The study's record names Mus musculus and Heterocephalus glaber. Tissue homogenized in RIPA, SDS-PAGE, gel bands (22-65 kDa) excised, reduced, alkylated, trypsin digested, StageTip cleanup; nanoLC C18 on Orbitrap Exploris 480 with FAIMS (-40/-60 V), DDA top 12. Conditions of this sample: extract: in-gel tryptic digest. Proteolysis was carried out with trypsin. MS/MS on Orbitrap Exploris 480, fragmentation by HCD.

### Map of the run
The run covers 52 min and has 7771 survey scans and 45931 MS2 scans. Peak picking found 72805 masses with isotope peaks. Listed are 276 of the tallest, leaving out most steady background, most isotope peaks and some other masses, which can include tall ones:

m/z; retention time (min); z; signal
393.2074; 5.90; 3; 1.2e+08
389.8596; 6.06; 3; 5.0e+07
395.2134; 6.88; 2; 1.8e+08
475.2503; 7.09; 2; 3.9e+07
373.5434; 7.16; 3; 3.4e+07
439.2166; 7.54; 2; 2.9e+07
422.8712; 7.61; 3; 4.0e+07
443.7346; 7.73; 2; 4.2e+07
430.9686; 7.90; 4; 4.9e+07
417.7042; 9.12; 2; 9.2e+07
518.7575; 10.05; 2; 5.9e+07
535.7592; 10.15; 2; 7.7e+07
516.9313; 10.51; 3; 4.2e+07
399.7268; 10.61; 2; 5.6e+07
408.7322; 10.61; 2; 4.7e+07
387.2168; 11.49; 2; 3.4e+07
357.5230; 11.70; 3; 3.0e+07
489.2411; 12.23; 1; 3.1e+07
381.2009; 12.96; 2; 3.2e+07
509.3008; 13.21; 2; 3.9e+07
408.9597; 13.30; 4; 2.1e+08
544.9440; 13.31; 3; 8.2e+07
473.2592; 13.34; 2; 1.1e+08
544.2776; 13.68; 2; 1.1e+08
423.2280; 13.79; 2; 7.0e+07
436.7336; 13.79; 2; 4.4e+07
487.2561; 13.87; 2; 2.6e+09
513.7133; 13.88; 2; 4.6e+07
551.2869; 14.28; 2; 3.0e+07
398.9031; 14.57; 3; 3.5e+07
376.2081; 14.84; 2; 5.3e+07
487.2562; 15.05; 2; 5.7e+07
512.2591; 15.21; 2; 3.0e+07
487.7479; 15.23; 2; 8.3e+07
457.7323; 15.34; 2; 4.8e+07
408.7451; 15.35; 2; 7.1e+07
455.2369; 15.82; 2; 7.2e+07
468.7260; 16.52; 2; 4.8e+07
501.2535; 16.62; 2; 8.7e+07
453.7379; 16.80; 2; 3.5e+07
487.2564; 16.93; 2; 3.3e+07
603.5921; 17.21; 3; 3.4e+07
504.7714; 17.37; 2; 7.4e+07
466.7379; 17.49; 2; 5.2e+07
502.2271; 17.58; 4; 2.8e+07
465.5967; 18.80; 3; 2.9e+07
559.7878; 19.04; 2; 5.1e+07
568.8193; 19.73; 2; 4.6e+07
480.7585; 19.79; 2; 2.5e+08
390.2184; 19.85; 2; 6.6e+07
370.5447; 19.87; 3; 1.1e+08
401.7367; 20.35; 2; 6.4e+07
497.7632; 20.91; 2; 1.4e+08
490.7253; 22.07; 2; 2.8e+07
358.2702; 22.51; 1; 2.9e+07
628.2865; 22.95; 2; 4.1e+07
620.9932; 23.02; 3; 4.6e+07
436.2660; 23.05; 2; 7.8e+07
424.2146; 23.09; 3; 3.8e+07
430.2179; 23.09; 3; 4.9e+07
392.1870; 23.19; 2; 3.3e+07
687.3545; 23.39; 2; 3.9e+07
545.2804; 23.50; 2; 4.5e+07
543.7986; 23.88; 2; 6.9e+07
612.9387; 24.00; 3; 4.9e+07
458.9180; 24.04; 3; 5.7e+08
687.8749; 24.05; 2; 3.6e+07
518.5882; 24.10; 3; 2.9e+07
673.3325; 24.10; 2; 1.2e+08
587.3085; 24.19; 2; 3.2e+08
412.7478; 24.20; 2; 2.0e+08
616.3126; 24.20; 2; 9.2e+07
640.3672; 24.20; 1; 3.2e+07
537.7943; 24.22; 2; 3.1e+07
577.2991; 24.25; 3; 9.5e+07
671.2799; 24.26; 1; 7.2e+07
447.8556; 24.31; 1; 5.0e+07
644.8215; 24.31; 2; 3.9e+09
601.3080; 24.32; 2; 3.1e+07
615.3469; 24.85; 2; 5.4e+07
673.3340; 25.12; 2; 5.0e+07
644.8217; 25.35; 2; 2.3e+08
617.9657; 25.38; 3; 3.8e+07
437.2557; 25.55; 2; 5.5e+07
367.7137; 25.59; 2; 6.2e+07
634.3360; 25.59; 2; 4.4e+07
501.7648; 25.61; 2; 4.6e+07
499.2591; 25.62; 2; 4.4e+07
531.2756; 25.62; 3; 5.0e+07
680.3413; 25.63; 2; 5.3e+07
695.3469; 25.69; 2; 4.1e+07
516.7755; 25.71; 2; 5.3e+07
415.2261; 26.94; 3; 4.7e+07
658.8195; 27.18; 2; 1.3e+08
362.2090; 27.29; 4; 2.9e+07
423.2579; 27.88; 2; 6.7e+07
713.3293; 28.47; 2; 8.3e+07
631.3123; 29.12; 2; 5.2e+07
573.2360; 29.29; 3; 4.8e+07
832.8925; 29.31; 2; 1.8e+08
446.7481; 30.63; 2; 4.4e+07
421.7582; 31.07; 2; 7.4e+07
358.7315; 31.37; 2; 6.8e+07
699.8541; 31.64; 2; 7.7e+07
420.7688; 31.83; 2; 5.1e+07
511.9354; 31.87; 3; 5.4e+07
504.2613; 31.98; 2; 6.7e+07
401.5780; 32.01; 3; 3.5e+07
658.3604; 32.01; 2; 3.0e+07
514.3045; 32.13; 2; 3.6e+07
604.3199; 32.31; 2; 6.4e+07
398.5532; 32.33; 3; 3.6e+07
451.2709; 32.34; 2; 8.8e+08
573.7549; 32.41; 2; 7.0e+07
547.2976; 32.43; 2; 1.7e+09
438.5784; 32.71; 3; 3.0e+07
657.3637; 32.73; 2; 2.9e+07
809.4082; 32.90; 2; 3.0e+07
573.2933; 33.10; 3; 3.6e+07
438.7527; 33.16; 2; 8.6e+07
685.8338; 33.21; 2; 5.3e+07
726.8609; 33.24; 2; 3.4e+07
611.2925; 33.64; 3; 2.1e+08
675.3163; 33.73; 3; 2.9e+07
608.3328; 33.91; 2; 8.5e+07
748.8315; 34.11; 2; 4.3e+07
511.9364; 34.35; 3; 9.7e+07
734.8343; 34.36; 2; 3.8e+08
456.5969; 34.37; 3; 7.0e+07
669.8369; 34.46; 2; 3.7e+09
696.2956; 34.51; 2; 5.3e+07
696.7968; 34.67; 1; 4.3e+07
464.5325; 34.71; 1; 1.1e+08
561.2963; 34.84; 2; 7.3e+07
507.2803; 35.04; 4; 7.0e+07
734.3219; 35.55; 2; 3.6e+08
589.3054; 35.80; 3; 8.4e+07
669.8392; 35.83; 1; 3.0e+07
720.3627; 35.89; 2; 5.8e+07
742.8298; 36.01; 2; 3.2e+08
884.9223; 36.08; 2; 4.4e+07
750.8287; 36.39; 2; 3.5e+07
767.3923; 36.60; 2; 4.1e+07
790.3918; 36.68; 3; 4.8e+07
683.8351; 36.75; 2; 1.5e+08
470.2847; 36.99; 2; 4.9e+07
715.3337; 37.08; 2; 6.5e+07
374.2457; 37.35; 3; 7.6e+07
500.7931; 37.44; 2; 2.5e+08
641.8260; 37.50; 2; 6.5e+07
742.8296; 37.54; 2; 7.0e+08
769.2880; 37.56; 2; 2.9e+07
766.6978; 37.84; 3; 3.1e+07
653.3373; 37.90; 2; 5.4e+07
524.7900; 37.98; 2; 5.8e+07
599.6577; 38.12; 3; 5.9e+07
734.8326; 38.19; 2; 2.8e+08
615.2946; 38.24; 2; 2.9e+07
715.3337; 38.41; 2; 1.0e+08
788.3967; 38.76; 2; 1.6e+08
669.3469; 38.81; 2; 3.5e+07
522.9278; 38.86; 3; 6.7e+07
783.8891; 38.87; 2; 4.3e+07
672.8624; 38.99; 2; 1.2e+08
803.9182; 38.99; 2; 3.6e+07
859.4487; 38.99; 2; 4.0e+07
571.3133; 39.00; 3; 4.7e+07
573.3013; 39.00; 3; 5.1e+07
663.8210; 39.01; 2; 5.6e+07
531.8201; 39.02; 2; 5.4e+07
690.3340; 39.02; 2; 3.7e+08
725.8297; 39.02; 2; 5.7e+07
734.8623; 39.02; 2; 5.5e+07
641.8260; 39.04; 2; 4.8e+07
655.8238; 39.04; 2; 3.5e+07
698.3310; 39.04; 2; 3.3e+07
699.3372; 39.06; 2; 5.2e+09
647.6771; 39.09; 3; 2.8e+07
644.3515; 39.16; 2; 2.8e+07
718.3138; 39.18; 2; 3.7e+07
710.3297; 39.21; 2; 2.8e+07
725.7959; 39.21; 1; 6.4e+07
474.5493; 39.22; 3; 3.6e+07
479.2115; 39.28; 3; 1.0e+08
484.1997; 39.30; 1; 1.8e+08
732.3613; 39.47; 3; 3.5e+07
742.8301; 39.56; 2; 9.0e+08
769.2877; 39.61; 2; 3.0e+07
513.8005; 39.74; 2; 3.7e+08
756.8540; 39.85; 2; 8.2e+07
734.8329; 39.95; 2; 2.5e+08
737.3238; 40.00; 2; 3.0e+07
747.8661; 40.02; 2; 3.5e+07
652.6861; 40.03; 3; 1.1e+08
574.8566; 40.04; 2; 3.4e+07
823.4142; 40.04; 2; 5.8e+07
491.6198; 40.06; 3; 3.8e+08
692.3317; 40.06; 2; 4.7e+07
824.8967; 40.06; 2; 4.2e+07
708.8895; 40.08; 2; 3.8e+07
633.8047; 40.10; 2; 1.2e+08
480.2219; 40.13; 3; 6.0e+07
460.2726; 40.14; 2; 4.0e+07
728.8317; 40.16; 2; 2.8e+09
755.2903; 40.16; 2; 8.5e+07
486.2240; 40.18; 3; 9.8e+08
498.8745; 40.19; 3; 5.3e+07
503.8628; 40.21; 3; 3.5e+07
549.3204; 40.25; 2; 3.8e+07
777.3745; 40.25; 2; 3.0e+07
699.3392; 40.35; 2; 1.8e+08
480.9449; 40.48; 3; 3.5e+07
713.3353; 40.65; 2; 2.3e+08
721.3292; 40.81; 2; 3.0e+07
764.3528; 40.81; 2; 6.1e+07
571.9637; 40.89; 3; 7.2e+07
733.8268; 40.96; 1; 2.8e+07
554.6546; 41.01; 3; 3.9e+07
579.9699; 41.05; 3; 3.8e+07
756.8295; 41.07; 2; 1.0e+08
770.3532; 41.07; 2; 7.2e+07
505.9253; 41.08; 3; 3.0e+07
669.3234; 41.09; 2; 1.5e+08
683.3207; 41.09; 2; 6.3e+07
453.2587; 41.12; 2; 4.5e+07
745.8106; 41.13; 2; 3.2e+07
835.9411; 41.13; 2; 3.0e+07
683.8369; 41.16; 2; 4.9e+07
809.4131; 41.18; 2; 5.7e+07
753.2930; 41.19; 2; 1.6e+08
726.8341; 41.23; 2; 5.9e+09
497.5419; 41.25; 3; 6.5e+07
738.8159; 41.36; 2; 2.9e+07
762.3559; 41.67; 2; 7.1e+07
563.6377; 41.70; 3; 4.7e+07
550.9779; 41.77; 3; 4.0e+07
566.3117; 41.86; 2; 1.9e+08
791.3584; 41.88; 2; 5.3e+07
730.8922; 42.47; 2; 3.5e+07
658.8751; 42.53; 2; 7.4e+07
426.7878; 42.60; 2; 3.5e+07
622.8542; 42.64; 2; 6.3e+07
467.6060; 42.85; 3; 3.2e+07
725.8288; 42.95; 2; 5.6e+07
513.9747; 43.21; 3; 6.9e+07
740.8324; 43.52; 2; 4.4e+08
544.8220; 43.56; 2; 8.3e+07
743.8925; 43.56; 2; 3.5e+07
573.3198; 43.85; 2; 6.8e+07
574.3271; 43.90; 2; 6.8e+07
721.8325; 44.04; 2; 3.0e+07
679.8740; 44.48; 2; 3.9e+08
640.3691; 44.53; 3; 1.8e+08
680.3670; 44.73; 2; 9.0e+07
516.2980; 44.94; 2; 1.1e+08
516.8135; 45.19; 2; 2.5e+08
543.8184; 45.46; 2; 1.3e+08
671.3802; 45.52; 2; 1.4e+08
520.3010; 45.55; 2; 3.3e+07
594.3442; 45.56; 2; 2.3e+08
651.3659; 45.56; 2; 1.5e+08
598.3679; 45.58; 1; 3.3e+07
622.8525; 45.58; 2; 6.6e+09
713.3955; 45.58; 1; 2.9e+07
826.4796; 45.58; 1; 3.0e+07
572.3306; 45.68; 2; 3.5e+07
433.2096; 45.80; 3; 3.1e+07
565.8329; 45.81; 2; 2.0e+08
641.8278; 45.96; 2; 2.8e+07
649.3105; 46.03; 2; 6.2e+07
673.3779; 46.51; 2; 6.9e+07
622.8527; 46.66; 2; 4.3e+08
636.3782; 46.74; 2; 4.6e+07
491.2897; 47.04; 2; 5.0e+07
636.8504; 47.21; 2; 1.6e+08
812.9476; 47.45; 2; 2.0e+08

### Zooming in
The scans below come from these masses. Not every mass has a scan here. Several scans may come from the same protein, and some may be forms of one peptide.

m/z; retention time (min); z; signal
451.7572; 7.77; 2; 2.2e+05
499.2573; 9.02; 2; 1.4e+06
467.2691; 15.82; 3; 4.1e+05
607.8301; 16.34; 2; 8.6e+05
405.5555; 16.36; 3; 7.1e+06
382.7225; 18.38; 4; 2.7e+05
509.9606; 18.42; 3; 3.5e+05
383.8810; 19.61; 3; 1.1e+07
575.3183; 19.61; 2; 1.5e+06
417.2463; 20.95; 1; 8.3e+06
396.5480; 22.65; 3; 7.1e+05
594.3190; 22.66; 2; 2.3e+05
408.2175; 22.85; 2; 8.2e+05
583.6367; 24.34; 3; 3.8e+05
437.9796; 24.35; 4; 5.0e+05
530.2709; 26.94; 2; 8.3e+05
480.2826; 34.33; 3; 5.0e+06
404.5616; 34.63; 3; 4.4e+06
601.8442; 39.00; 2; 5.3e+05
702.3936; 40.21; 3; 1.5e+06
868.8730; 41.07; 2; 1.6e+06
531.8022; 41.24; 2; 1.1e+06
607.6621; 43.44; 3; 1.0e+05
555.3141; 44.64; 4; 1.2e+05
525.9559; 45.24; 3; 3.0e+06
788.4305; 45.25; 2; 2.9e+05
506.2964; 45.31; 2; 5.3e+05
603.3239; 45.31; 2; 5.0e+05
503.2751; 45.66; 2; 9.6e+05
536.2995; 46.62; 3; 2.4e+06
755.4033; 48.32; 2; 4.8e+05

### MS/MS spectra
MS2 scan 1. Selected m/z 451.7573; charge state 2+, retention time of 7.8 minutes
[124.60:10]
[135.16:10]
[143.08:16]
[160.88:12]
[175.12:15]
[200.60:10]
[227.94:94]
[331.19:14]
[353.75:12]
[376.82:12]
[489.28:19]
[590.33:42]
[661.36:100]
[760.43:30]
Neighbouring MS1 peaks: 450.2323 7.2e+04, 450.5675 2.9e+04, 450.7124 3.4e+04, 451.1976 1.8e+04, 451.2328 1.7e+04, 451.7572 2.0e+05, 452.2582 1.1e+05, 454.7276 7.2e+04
Match: AAVATDAKR
Confidence: high
Next best: nothing close
From: Glutathione hydrolase 1 proenzyme (Ggt1, Q60928, Mus musculus)
Peak labels: 175.12 y(1) | 489.28 y(4) | 590.33 y(5) | 661.36 y(6) | 331.19 y(6)(2+) | 760.43 y(7) | 143.08 b(2)

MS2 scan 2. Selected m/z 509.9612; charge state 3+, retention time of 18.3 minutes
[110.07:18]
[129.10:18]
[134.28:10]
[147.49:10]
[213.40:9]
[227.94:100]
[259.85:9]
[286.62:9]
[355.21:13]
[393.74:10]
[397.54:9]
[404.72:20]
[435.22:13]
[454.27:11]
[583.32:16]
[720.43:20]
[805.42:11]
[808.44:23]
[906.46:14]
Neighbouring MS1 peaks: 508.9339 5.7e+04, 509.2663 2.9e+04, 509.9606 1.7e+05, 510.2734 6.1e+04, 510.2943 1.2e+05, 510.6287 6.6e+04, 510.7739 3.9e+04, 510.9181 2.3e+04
Match: LHKVIEPQEVHAK
Confidence: fairly high
Next best: nothing close
From: Methanethiol oxidase (SELENBP1, A0A0P6IX83, Heterocephalus glaber)
Peak labels: 355.21 y(3) | 454.27 y(4) | 583.32 y(5) | 808.44 y(7) | 404.72 y(7)(2+) | 720.43 b(6) | 129.10 y(1)-H2O | 110.07 immonium H

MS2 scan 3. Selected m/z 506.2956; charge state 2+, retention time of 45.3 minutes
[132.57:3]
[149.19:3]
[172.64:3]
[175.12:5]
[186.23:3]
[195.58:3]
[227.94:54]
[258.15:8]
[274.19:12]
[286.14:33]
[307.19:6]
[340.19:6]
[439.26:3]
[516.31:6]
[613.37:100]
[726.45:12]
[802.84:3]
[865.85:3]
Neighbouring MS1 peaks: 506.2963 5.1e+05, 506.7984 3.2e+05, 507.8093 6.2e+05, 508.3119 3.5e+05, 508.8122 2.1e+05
Match: DGLIPLEVR
Confidence: high
Next best: nothing close
From: Methanethiol oxidase (SELENBP1, A0A0P6IX83, Heterocephalus glaber)
Peak labels: 175.12 y(1) | 274.19 y(2) | 516.31 y(4) | 613.37 y(5) | 307.19 y(5)(2+) | 726.45 y(6) | 286.14 b(3) | 258.15 a(3) | 340.19 internal PLE | 439.26 internal PLEV

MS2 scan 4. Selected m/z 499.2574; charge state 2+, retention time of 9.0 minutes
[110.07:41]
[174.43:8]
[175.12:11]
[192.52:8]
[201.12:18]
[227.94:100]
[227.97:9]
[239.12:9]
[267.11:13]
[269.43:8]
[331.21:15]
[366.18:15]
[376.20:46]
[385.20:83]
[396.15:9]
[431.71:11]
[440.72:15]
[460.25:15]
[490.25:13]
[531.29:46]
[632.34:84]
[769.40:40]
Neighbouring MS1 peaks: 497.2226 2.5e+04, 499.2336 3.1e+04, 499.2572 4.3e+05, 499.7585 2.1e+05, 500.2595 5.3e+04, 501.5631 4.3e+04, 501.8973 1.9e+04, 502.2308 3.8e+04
Match: VEHTAEGVR
Confidence: high
Next best: nothing close
From: Alpha-1,4 glucan phosphorylase (Pygb, A0AAX6QJ63, Heterocephalus glaber)
Peak labels: 175.12 y(1) | 331.21 y(3) | 460.25 y(4) | 531.29 y(5) | 632.34 y(6) | 769.40 y(7) | 385.20 y(7)(2+) | 366.18 b(3) | 376.20 y(7)-H2O(2+) | 440.72 y(8)-H2O(2+) | 201.12 a(2) | 490.25 prec-H2O(2+) | 239.12 internal HT | 267.11 internal EH | 110.07 immonium H

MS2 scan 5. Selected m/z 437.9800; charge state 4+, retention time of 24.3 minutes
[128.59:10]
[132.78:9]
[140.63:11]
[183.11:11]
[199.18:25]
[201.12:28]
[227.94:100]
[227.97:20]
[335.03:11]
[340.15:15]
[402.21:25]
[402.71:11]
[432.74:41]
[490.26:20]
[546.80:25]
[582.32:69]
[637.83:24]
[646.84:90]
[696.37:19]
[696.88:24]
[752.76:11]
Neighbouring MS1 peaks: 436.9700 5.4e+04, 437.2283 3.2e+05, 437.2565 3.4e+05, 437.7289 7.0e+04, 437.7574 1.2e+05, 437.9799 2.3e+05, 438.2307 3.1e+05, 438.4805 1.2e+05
Match: VEEVEALDRKGYNAR
Confidence: fairly high
Next best: nothing close
From: Alpha-1,4 glucan phosphorylase (Pygb, A0AAX6QJ63, Heterocephalus glaber)
Peak labels: 432.74 y(7)(2+) | 490.26 y(8)(2+) | 546.80 y(9)(2+) | 582.32 y(10)(2+) | 646.84 y(11)(2+) | 696.37 y(12)(2+) | 637.83 y(11)-H2O(2+) | 340.15 b(3)-H2O | 201.12 a(2) | 696.88 y(12)(2+) M+1

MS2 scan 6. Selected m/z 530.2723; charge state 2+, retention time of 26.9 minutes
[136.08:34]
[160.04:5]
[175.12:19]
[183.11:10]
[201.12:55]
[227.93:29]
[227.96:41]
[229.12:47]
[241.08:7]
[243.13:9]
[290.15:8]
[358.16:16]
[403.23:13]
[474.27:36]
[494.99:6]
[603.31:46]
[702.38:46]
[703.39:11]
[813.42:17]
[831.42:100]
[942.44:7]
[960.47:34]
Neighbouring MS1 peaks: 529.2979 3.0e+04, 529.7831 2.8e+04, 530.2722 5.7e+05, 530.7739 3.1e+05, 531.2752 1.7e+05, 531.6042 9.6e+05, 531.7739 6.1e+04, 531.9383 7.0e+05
Match: VEEVEALDR
Confidence: high
Next best: nothing close
From: Alpha-1,4 glucan phosphorylase (Pygb, A0AAX6QJ63, Heterocephalus glaber)
Peak labels: 175.12 y(1) | 290.15 y(2) | 403.23 y(3) | 474.27 y(4) | 603.31 y(5) | 702.38 y(6) | 831.42 y(7) | 960.47 y(8) | 229.12 b(2) | 358.16 b(3) | 201.12 a(2)

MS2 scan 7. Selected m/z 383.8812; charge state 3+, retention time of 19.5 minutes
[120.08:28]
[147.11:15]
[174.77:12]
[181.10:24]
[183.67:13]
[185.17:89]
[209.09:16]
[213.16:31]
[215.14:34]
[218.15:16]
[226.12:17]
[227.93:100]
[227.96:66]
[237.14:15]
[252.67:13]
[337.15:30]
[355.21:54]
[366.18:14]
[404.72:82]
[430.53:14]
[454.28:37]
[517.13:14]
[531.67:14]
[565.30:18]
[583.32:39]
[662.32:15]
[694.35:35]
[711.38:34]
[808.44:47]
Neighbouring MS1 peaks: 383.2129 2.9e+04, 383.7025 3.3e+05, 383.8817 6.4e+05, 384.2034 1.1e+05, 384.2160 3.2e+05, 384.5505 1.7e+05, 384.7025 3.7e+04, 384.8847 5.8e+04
Compared with scan 2, this peptide measures about 378.24 Da lighter. Shared peaks include scan 2's y(3), y(4), y(5), y(7) and y(7)(2+).
Match: VIEPQEVHAK
Confidence: high
Next best: nothing close
From: Methanethiol oxidase (SELENBP1, A0A0P6IX83, Heterocephalus glaber)
Peak labels: 147.11 y(1) | 218.15 y(2) | 355.21 y(3) | 454.28 y(4) | 583.32 y(5) | 711.38 y(6) | 808.44 y(7) | 404.72 y(7)(2+) | 213.16 b(2) | 565.30 y(5)-H2O | 694.35 y(6)-NH3 | 185.17 a(2) | 226.12 internal PQ | 237.14 internal VH | 366.18 internal EVH

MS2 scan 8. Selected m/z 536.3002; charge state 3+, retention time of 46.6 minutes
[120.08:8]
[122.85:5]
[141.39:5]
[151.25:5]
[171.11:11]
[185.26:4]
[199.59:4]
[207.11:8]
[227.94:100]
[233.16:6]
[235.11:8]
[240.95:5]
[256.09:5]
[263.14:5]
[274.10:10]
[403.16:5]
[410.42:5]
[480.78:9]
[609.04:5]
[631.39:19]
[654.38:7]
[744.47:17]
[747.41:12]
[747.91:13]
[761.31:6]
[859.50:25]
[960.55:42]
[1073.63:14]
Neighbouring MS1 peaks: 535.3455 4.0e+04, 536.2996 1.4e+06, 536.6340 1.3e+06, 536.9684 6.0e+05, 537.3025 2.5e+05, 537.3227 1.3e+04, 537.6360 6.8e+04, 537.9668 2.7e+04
Match: IGESFLTDLSQLRK
Confidence: high
Next best: nothing close
From: Alpha-1,4 glucan phosphorylase (Pygb, A0AAX6QJ63, Heterocephalus glaber)
Peak labels: 631.39 y(5) | 744.47 y(6) | 859.50 y(7) | 960.55 y(8) | 480.78 y(8)(2+) | 1073.63 y(9) | 654.38 y(11)(2+) | 747.41 y(13)(2+) | 171.11 b(2) | 207.11 internal SF-CO | 235.11 internal SF | 256.09 internal GES-H2O | 274.10 internal GES | 120.08 immonium F | 747.91 y(13)(2+) M+1

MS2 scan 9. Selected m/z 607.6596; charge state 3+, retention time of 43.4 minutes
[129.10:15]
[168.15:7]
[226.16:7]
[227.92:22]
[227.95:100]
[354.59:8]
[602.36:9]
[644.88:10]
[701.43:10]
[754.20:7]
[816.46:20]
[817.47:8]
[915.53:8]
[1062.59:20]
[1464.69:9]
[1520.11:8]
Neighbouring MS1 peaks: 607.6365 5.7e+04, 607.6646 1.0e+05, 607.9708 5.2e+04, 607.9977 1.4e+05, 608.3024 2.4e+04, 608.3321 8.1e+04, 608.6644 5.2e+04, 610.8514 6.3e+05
Match: TM[Oxidation]LGDPKFVDVSQVIR
Confidence: fairly high
Next best: nothing close
From: Glutathione hydrolase 1 proenzyme (Ggt1, Q60928, Mus musculus)
Peak labels: 602.36 y(5) | 701.43 y(6) | 816.46 y(7) | 915.53 y(8) | 1062.59 y(9)

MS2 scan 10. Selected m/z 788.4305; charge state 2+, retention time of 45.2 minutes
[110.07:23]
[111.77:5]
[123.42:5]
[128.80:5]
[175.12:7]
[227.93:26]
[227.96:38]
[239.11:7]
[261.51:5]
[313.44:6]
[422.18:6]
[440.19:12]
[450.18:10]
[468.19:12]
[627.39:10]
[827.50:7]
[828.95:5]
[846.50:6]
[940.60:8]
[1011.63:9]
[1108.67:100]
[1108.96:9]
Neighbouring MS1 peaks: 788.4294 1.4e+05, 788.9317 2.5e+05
Match: NDTHPALSIPELIR
Confidence: fairly high
Next best: nothing close
From: Alpha-1,4 glucan phosphorylase (Pygb, A0AAX6QJ63, Heterocephalus glaber)
Peak labels: 175.12 y(1) | 627.39 y(5) | 827.50 y(7) | 940.60 y(8) | 1011.63 y(9) | 1108.67 y(10) | 468.19 b(4) | 450.18 b(4)-H2O | 440.19 a(4) | 239.11 internal TH | 110.07 immonium H

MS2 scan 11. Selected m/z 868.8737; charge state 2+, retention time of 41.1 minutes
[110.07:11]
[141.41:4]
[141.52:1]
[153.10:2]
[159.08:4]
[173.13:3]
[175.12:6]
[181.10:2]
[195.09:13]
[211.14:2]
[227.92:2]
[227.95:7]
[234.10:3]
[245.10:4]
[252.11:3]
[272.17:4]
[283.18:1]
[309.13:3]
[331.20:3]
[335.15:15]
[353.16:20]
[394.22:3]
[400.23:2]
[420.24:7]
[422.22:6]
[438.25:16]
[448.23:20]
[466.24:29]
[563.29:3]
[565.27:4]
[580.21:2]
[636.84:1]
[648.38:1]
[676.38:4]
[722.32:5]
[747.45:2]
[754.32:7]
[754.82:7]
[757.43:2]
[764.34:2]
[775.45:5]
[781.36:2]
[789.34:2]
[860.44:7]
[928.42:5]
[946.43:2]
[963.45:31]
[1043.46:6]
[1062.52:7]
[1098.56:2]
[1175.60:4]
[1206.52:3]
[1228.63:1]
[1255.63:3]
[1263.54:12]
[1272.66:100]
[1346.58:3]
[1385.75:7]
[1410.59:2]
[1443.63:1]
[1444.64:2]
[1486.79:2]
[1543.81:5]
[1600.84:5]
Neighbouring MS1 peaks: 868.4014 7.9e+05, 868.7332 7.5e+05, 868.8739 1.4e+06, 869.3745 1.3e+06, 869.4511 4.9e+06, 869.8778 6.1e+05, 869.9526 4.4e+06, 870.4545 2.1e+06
Match: SAAPM[Oxidation]GYDFW[Dioxidation]YQPR
Confidence: low
Next best: nothing close
From: Methanethiol oxidase (SELENBP1, A0A0P6IX83, Heterocephalus glaber), if the peptide is right
Peak labels: 175.12 y(1) | 272.17 y(2) | 400.23 y(3) | 563.29 y(4) | 781.36 y(5) | 928.42 y(6) | 1043.46 y(7) | 1206.52 y(8) | 1263.54 y(9) | 1410.59 y(10) | 754.32 y(11)(2+) | 159.08 b(2) | 764.34 y(5)-NH3 | 1346.58 y(10)-CH4SO | 1443.63 y(11)-CH4SO | 722.32 y(11)-CH4SO(2+) | 754.82 y(11)(2+) M+1 | 1444.64 y(11)-CH4SO M+1

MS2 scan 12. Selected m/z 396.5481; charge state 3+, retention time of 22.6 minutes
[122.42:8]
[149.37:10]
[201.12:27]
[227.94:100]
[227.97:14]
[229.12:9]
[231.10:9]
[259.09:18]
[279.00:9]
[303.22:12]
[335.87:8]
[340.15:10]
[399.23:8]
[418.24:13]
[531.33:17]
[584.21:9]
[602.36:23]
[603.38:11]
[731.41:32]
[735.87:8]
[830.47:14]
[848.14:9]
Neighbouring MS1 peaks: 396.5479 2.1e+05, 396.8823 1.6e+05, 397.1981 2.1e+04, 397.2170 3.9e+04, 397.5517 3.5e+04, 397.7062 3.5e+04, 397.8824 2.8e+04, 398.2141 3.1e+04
Compared with scan 6, the neutral mass is about 128.09 Da heavier. Shared peaks include that scan's b(2). Moved by the same mass: that scan's y(1) to 303.22 (y(2) here), y(2) to 418.24 (y(3) here), y(3) to 531.33 (y(4) here), y(4) to 602.36 (y(5) here), y(5) to 731.41 (y(6) here).
Match: VEEVEALDRK
Confidence: high
Next best: nothing close
From: Alpha-1,4 glucan phosphorylase (Pygb, A0AAX6QJ63, Heterocephalus glaber)
Peak labels: 303.22 y(2) | 418.24 y(3) | 531.33 y(4) | 602.36 y(5) | 731.41 y(6) | 229.12 b(2) | 340.15 b(3)-H2O | 201.12 a(2) | 231.10 internal EE-CO | 259.09 internal EE

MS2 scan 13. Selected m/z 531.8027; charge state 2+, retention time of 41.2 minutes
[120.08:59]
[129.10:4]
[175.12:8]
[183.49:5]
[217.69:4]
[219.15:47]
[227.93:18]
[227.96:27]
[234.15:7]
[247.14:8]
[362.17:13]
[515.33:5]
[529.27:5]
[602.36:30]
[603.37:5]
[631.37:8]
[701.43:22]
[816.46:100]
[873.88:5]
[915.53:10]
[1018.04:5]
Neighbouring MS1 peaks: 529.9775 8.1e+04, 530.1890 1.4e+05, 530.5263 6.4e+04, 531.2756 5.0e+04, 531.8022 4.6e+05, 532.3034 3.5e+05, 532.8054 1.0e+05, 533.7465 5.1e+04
Relative to scan 9, the neutral mass is about 758.37 Da lighter. The peaks in common include that scan's y(5), y(6), y(7) and y(8).
Match: FVDVSQVIR
Confidence: high
Next best: nothing close
From: Glutathione hydrolase 1 proenzyme (Ggt1, Q60928, Mus musculus)
Peak labels: 175.12 y(1) | 515.33 y(4) | 602.36 y(5) | 701.43 y(6) | 816.46 y(7) | 915.53 y(8) | 247.14 b(2) | 362.17 b(3) | 219.15 a(2) | 120.08 immonium F

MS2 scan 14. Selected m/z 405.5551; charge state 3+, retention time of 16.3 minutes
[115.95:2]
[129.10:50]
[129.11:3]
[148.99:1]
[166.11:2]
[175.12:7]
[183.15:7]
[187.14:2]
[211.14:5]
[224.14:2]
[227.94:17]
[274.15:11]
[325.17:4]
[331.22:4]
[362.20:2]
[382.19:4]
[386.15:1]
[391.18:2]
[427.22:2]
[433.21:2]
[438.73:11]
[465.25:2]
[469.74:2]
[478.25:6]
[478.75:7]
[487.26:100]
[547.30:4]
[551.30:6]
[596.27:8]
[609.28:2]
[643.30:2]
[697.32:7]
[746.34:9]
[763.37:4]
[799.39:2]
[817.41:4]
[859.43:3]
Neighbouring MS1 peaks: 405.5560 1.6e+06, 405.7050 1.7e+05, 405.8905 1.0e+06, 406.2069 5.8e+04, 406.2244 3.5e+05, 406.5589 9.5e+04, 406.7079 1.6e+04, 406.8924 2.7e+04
Match: [Acetyl]-AKPLTDSERR
Confidence: high
Next best: nothing close
From: Alpha-1,4 glucan phosphorylase (Pygb, A0AAX6QJ63, Heterocephalus glaber)
Peak labels: 175.12 y(1) | 331.22 y(2) | 166.11 y(2)(2+) | 547.30 y(4) | 274.15 y(4)(2+) | 763.37 y(6) | 382.19 y(6)(2+) | 438.73 y(7)(2+) | 487.26 y(8)(2+) | 325.17 y(8)(3+) | 551.30 y(9)(2+) | 746.34 y(6)-NH3 | 859.43 y(7)-NH3 | 478.25 y(8)-H2O(2+) | 478.75 y(8)-NH3(2+) | 224.14 b(2)-H2O | 183.15 internal PL-CO | 211.14 internal PL | 427.22 internal PLTD | 129.11 immonium R

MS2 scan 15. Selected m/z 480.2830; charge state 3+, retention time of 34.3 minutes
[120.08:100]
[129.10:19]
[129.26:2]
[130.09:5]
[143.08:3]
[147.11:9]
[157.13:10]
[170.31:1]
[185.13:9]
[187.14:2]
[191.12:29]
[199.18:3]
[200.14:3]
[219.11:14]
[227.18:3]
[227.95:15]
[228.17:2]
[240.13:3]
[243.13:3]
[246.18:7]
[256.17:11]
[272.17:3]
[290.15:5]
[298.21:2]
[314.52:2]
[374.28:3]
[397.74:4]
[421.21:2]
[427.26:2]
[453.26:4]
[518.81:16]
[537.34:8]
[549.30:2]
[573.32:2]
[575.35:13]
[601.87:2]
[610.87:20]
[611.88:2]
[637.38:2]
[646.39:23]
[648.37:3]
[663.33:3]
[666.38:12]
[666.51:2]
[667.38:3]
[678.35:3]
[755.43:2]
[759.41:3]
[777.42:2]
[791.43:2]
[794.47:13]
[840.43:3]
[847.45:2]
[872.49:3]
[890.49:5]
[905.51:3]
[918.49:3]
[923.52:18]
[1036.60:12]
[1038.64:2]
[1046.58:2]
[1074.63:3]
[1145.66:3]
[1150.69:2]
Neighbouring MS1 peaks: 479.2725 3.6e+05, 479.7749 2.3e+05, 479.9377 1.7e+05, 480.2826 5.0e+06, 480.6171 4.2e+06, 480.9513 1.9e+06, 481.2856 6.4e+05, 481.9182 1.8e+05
Match: FAALLEKEYKVK
Confidence: high
Next best: nothing close
From: Alpha-1,4 glucan phosphorylase (Pygb, A0AAX6QJ63, Heterocephalus glaber)
Peak labels: 147.11 y(1) | 246.18 y(2) | 374.28 y(3) | 537.34 y(4) | 666.38 y(5) | 794.47 y(6) | 397.74 y(6)(2+) | 923.52 y(7) | 1036.60 y(8) | 518.81 y(8)(2+) | 575.35 y(9)(2+) | 610.87 y(10)(2+) | 646.39 y(11)(2+) | 219.11 b(2) | 290.15 b(3) | 129.10 y(1)-H2O | 130.09 y(1)-NH3 | 228.17 y(2)-H2O | 648.37 y(5)-H2O | 905.51 y(7)-H2O | 453.26 y(7)-H2O(2+) | 637.38 y(11)-H2O(2+) | 191.12 a(2) | 143.08 internal AA | 157.13 internal AL-CO | 185.13 internal AL | 199.18 internal LL-CO | 227.18 internal LL | 243.13 internal LE | 256.17 internal AAL | 298.21 internal ALL | 421.21 internal KEY | 427.26 internal ALLE | 549.30 internal KEYK | 120.08 immonium F

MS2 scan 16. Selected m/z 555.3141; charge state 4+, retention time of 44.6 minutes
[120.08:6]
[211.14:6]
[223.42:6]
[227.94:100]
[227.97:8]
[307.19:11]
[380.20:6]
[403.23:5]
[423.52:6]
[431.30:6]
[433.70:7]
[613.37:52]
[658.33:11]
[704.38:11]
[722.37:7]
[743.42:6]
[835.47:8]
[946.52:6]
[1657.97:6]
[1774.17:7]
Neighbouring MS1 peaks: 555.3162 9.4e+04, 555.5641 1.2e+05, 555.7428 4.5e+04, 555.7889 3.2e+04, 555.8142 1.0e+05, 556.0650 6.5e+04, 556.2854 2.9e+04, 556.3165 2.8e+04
Match: HELIQTLPM[Oxidation]KDGLIPLEVR
Confidence: fairly high
Next best: nothing close
From: Methanethiol oxidase (SELENBP1, A0A0P6IX83, Heterocephalus glaber)
Peak labels: 403.23 y(3) | 613.37 y(5) | 307.19 y(5)(2+) | 380.20 b(3) | 722.37 b(6) | 835.47 b(7) | 704.38 b(6)-H2O | 658.33 internal PM[Oxidation]KDGL

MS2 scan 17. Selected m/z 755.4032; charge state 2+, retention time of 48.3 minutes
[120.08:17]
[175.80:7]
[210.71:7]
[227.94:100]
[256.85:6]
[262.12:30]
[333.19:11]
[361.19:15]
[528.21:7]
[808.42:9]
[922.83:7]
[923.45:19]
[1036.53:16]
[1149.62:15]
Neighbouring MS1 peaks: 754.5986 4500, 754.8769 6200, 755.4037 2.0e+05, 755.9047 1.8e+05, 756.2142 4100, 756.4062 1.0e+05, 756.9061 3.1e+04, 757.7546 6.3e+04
Match: GGFVLLDGETFQVK
Confidence: fairly high
Next best: nothing close
From: Methanethiol oxidase (SELENBP1, A0A0P6IX83, Heterocephalus glaber)
Peak labels: 808.42 y(7) | 923.45 y(8) | 1036.53 y(9) | 1149.62 y(10) | 262.12 b(3) | 361.19 b(4) | 333.19 a(4) | 120.08 immonium F

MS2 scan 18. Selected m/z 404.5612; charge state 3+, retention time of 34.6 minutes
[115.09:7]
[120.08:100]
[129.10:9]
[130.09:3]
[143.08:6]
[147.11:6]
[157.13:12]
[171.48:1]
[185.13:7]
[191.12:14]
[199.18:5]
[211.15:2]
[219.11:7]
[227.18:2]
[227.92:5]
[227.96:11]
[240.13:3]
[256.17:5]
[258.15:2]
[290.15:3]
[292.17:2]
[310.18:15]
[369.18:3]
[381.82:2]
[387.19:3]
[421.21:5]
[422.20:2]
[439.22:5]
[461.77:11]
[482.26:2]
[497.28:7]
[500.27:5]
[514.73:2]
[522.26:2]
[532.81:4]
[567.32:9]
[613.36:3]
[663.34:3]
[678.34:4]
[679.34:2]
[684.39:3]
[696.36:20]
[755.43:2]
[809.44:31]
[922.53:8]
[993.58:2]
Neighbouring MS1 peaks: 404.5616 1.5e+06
Compared with scan 15, the neutral mass is about 227.17 Da lighter. The peaks in common include that scan's b(2), b(3) and y(1). Shifted by that mass: scan 15's y(4) to 310.18 (y(2) here), y(5) to 439.22 (y(3) here), y(6) to 567.32 (y(4) here), y(7) to 696.36 (y(5) here), y(8) to 809.44 (y(6) here).
Match: FAALLEKEYK
Confidence: high
Next best: nothing close
From: Alpha-1,4 glucan phosphorylase (Pygb, A0AAX6QJ63, Heterocephalus glaber)
Peak labels: 147.11 y(1) | 310.18 y(2) | 439.22 y(3) | 567.32 y(4) | 696.36 y(5) | 809.44 y(6) | 922.53 y(7) | 461.77 y(7)(2+) | 497.28 y(8)(2+) | 532.81 y(9)(2+) | 219.11 b(2) | 290.15 b(3) | 129.10 y(1)-H2O | 130.09 y(1)-NH3 | 292.17 y(2)-H2O | 421.21 y(3)-H2O | 678.34 y(5)-H2O | 679.34 y(5)-NH3 | 191.12 a(2) | 115.09 internal AA-CO | 143.08 internal AA | 157.13 internal AL-CO | 185.13 internal AL | 199.18 internal LL-CO | 227.18 internal LL | 240.13 internal EK-H2O | 256.17 internal AAL | 258.15 internal EK | 369.18 internal EKE-H2O | 387.19 internal EKE | 500.27 internal LEKE | 120.08 immonium F

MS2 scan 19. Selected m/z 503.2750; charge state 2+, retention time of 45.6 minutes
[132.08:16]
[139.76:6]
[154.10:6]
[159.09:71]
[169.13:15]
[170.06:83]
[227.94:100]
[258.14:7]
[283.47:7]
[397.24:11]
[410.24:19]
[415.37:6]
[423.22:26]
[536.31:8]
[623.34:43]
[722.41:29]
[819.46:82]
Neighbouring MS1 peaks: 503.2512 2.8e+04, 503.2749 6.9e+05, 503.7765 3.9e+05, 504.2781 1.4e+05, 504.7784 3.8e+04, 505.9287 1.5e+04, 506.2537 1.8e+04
Match: WPVSLFEK
Confidence: high
Next best: nothing close
From: Alpha-1,4 glucan phosphorylase (Pygb, A0AAX6QJ63, Heterocephalus glaber)
Peak labels: 423.22 y(3) | 536.31 y(4) | 623.34 y(5) | 722.41 y(6) | 819.46 y(7) | 410.24 y(7)(2+) | 258.14 y(2)-H2O | 397.24 internal PVSL | 159.09 immonium W

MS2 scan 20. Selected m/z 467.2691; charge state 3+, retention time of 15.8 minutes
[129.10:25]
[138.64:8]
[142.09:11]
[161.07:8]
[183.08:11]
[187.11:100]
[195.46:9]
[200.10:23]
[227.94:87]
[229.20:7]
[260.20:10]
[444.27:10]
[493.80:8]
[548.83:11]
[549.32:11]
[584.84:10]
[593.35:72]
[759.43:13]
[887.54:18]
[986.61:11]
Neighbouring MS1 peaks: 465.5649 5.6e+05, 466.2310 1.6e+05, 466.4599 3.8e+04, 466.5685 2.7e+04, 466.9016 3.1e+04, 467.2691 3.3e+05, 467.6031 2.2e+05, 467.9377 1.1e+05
Match: DVAQVKQENKLK
Confidence: fairly high
Next best: nothing close
From: Alpha-1,4 glucan phosphorylase (Pygb, A0AAX6QJ63, Heterocephalus glaber)
Peak labels: 260.20 y(2) | 759.43 y(6) | 887.54 y(7) | 444.27 y(7)(2+) | 986.61 y(8) | 493.80 y(8)(2+) | 593.35 y(10)(2+) | 129.10 y(1)-H2O | 548.83 y(9)-H2O(2+) | 549.32 y(9)-NH3(2+) | 584.84 y(10)-NH3(2+) | 187.11 a(2) | 200.10 internal AQ

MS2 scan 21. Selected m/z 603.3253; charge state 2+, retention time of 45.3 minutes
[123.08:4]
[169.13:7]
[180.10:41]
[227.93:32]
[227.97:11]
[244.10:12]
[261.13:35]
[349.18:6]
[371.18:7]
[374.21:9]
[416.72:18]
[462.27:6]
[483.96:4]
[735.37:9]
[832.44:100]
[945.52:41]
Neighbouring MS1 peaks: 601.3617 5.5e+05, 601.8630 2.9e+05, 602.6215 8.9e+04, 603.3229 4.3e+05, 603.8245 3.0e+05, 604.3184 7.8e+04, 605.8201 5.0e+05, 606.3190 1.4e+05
Match: LM[Oxidation]LPC[Carbamidomethyl]LISSR
Confidence: high
Next best: nothing close
From: Methanethiol oxidase (SELENBP1, A0A0P6IX83, Heterocephalus glaber)
Peak labels: 349.18 y(3) | 462.27 y(4) | 735.37 y(6) | 832.44 y(7) | 416.72 y(7)(2+) | 945.52 y(8) | 261.13 b(2) | 374.21 b(3)

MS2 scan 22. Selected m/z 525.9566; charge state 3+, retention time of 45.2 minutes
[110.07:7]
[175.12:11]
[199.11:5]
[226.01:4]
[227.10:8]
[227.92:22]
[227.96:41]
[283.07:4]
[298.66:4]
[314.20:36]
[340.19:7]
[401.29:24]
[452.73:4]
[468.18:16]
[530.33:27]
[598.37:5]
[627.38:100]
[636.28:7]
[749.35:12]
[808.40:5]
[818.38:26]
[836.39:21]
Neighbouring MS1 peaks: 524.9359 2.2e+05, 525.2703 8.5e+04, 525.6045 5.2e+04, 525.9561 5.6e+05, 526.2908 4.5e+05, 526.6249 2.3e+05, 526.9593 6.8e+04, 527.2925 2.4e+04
The same neutral mass as scan 10, in a different charge state and at about the same time. The peaks in common include that scan's b(4), y(1) and y(5).
Match: NDTHPALSIPELIR
Confidence: high
Next best: nothing close
From: Alpha-1,4 glucan phosphorylase (Pygb, A0AAX6QJ63, Heterocephalus glaber)
Peak labels: 175.12 y(1) | 401.29 y(3) | 530.33 y(4) | 627.38 y(5) | 314.20 y(5)(2+) | 468.18 b(4) | 636.28 b(6) | 749.35 b(7) | 836.39 b(8) | 818.38 b(8)-H2O | 808.40 a(8) | 199.11 internal PE-CO | 227.10 internal PE | 340.19 internal IPE | 110.07 immonium H

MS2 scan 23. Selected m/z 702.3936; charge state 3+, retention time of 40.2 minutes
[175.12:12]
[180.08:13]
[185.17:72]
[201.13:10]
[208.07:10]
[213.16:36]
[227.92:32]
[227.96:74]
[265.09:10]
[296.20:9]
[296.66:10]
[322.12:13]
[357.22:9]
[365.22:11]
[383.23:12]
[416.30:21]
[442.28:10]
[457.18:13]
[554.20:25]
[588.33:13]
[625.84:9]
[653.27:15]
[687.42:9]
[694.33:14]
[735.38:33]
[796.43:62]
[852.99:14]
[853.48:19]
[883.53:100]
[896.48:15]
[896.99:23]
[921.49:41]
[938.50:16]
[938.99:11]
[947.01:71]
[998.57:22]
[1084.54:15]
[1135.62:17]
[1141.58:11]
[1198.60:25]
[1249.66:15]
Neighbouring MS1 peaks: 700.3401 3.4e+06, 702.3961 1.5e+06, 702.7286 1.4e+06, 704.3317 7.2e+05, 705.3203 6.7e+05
Match: LVTSIGSVVNHDPVVGDKLR
Confidence: high
Next best: nothing close
From: Alpha-1,4 glucan phosphorylase (Pygb, A0AAX6QJ63, Heterocephalus glaber)
Peak labels: 175.12 y(1) | 416.30 y(3) | 687.42 y(6) | 883.53 y(8) | 442.28 y(8)(2+) | 998.57 y(9) | 1135.62 y(10) | 1249.66 y(11) | 796.43 y(15)(2+) | 852.99 y(16)(2+) | 896.48 y(17)(2+) | 947.01 y(18)(2+) | 213.16 b(2) | 938.50 y(18)-NH3(2+) | 296.20 b(3)-H2O | 383.23 b(4)-H2O | 185.17 a(2) | 896.99 y(17)(2+) M+1

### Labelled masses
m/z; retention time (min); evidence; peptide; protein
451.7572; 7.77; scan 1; AAVATDAKR; Ggt1
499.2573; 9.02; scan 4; VEHTAEGVR; Pygb
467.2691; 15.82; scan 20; DVAQVKQENKLK; Pygb
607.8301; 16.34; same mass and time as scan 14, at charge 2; [Acetyl]-AKPLTDSERR; Pygb
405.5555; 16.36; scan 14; [Acetyl]-AKPLTDSERR; Pygb
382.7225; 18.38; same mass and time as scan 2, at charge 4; LHKVIEPQEVHAK; SELENBP1
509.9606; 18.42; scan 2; LHKVIEPQEVHAK; SELENBP1
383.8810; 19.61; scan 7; VIEPQEVHAK; SELENBP1
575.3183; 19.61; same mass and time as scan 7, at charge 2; VIEPQEVHAK; SELENBP1
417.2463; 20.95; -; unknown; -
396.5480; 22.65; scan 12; VEEVEALDRK; Pygb
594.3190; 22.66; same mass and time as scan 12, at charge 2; VEEVEALDRK; Pygb
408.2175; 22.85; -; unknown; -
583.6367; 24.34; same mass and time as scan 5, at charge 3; VEEVEALDRKGYNAR; Pygb
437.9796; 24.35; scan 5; VEEVEALDRKGYNAR; Pygb
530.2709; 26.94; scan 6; VEEVEALDR; Pygb
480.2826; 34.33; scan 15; FAALLEKEYKVK; Pygb
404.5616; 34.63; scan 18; FAALLEKEYK; Pygb
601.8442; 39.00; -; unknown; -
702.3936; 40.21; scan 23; LVTSIGSVVNHDPVVGDKLR; Pygb
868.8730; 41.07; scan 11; SAAPM[Oxidation]GYDFW[Dioxidation]YQPR (only a guess); SELENBP1, if the peptide is right
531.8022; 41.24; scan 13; FVDVSQVIR; Ggt1
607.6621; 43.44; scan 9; TM[Oxidation]LGDPKFVDVSQVIR; Ggt1
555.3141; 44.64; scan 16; HELIQTLPM[Oxidation]KDGLIPLEVR; SELENBP1
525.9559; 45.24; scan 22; NDTHPALSIPELIR; Pygb
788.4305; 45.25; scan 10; NDTHPALSIPELIR; Pygb
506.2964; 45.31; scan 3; DGLIPLEVR; SELENBP1
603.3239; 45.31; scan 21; LM[Oxidation]LPC[Carbamidomethyl]LISSR; SELENBP1
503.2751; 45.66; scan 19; WPVSLFEK; Pygb
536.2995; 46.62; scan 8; IGESFLTDLSQLRK; Pygb
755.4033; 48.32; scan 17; GGFVLLDGETFQVK; SELENBP1

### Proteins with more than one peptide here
- Scans 1, 9 and 13: 3 peptides of Glutathione hydrolase 1 proenzyme (Ggt1, Q60928, Mus musculus). These scans cover residues 40-48 and 327-342 of its 568 residues.
- Scans 2, 3, 7, 16, 17 and 21: 6 peptides of Methanethiol oxidase (SELENBP1, A0A0P6IX83, Heterocephalus glaber). These scans cover residues 93-102, 117-129, 160-173 and 235-253 of its 471 residues. Scan 11 may belong here too.
- Scans 4, 5, 6, 8, 10, 12, 14, 15, 18, 19, 20, 22 and 23: 12 peptides of Alpha-1,4 glucan phosphorylase (Pygb, A0AAX6QJ63, Heterocephalus glaber). These scans cover residues 2-11, 207-215, 339-352, 388-395, 508-521, 534-557, 623-642 and 716-730 of its 843 residues.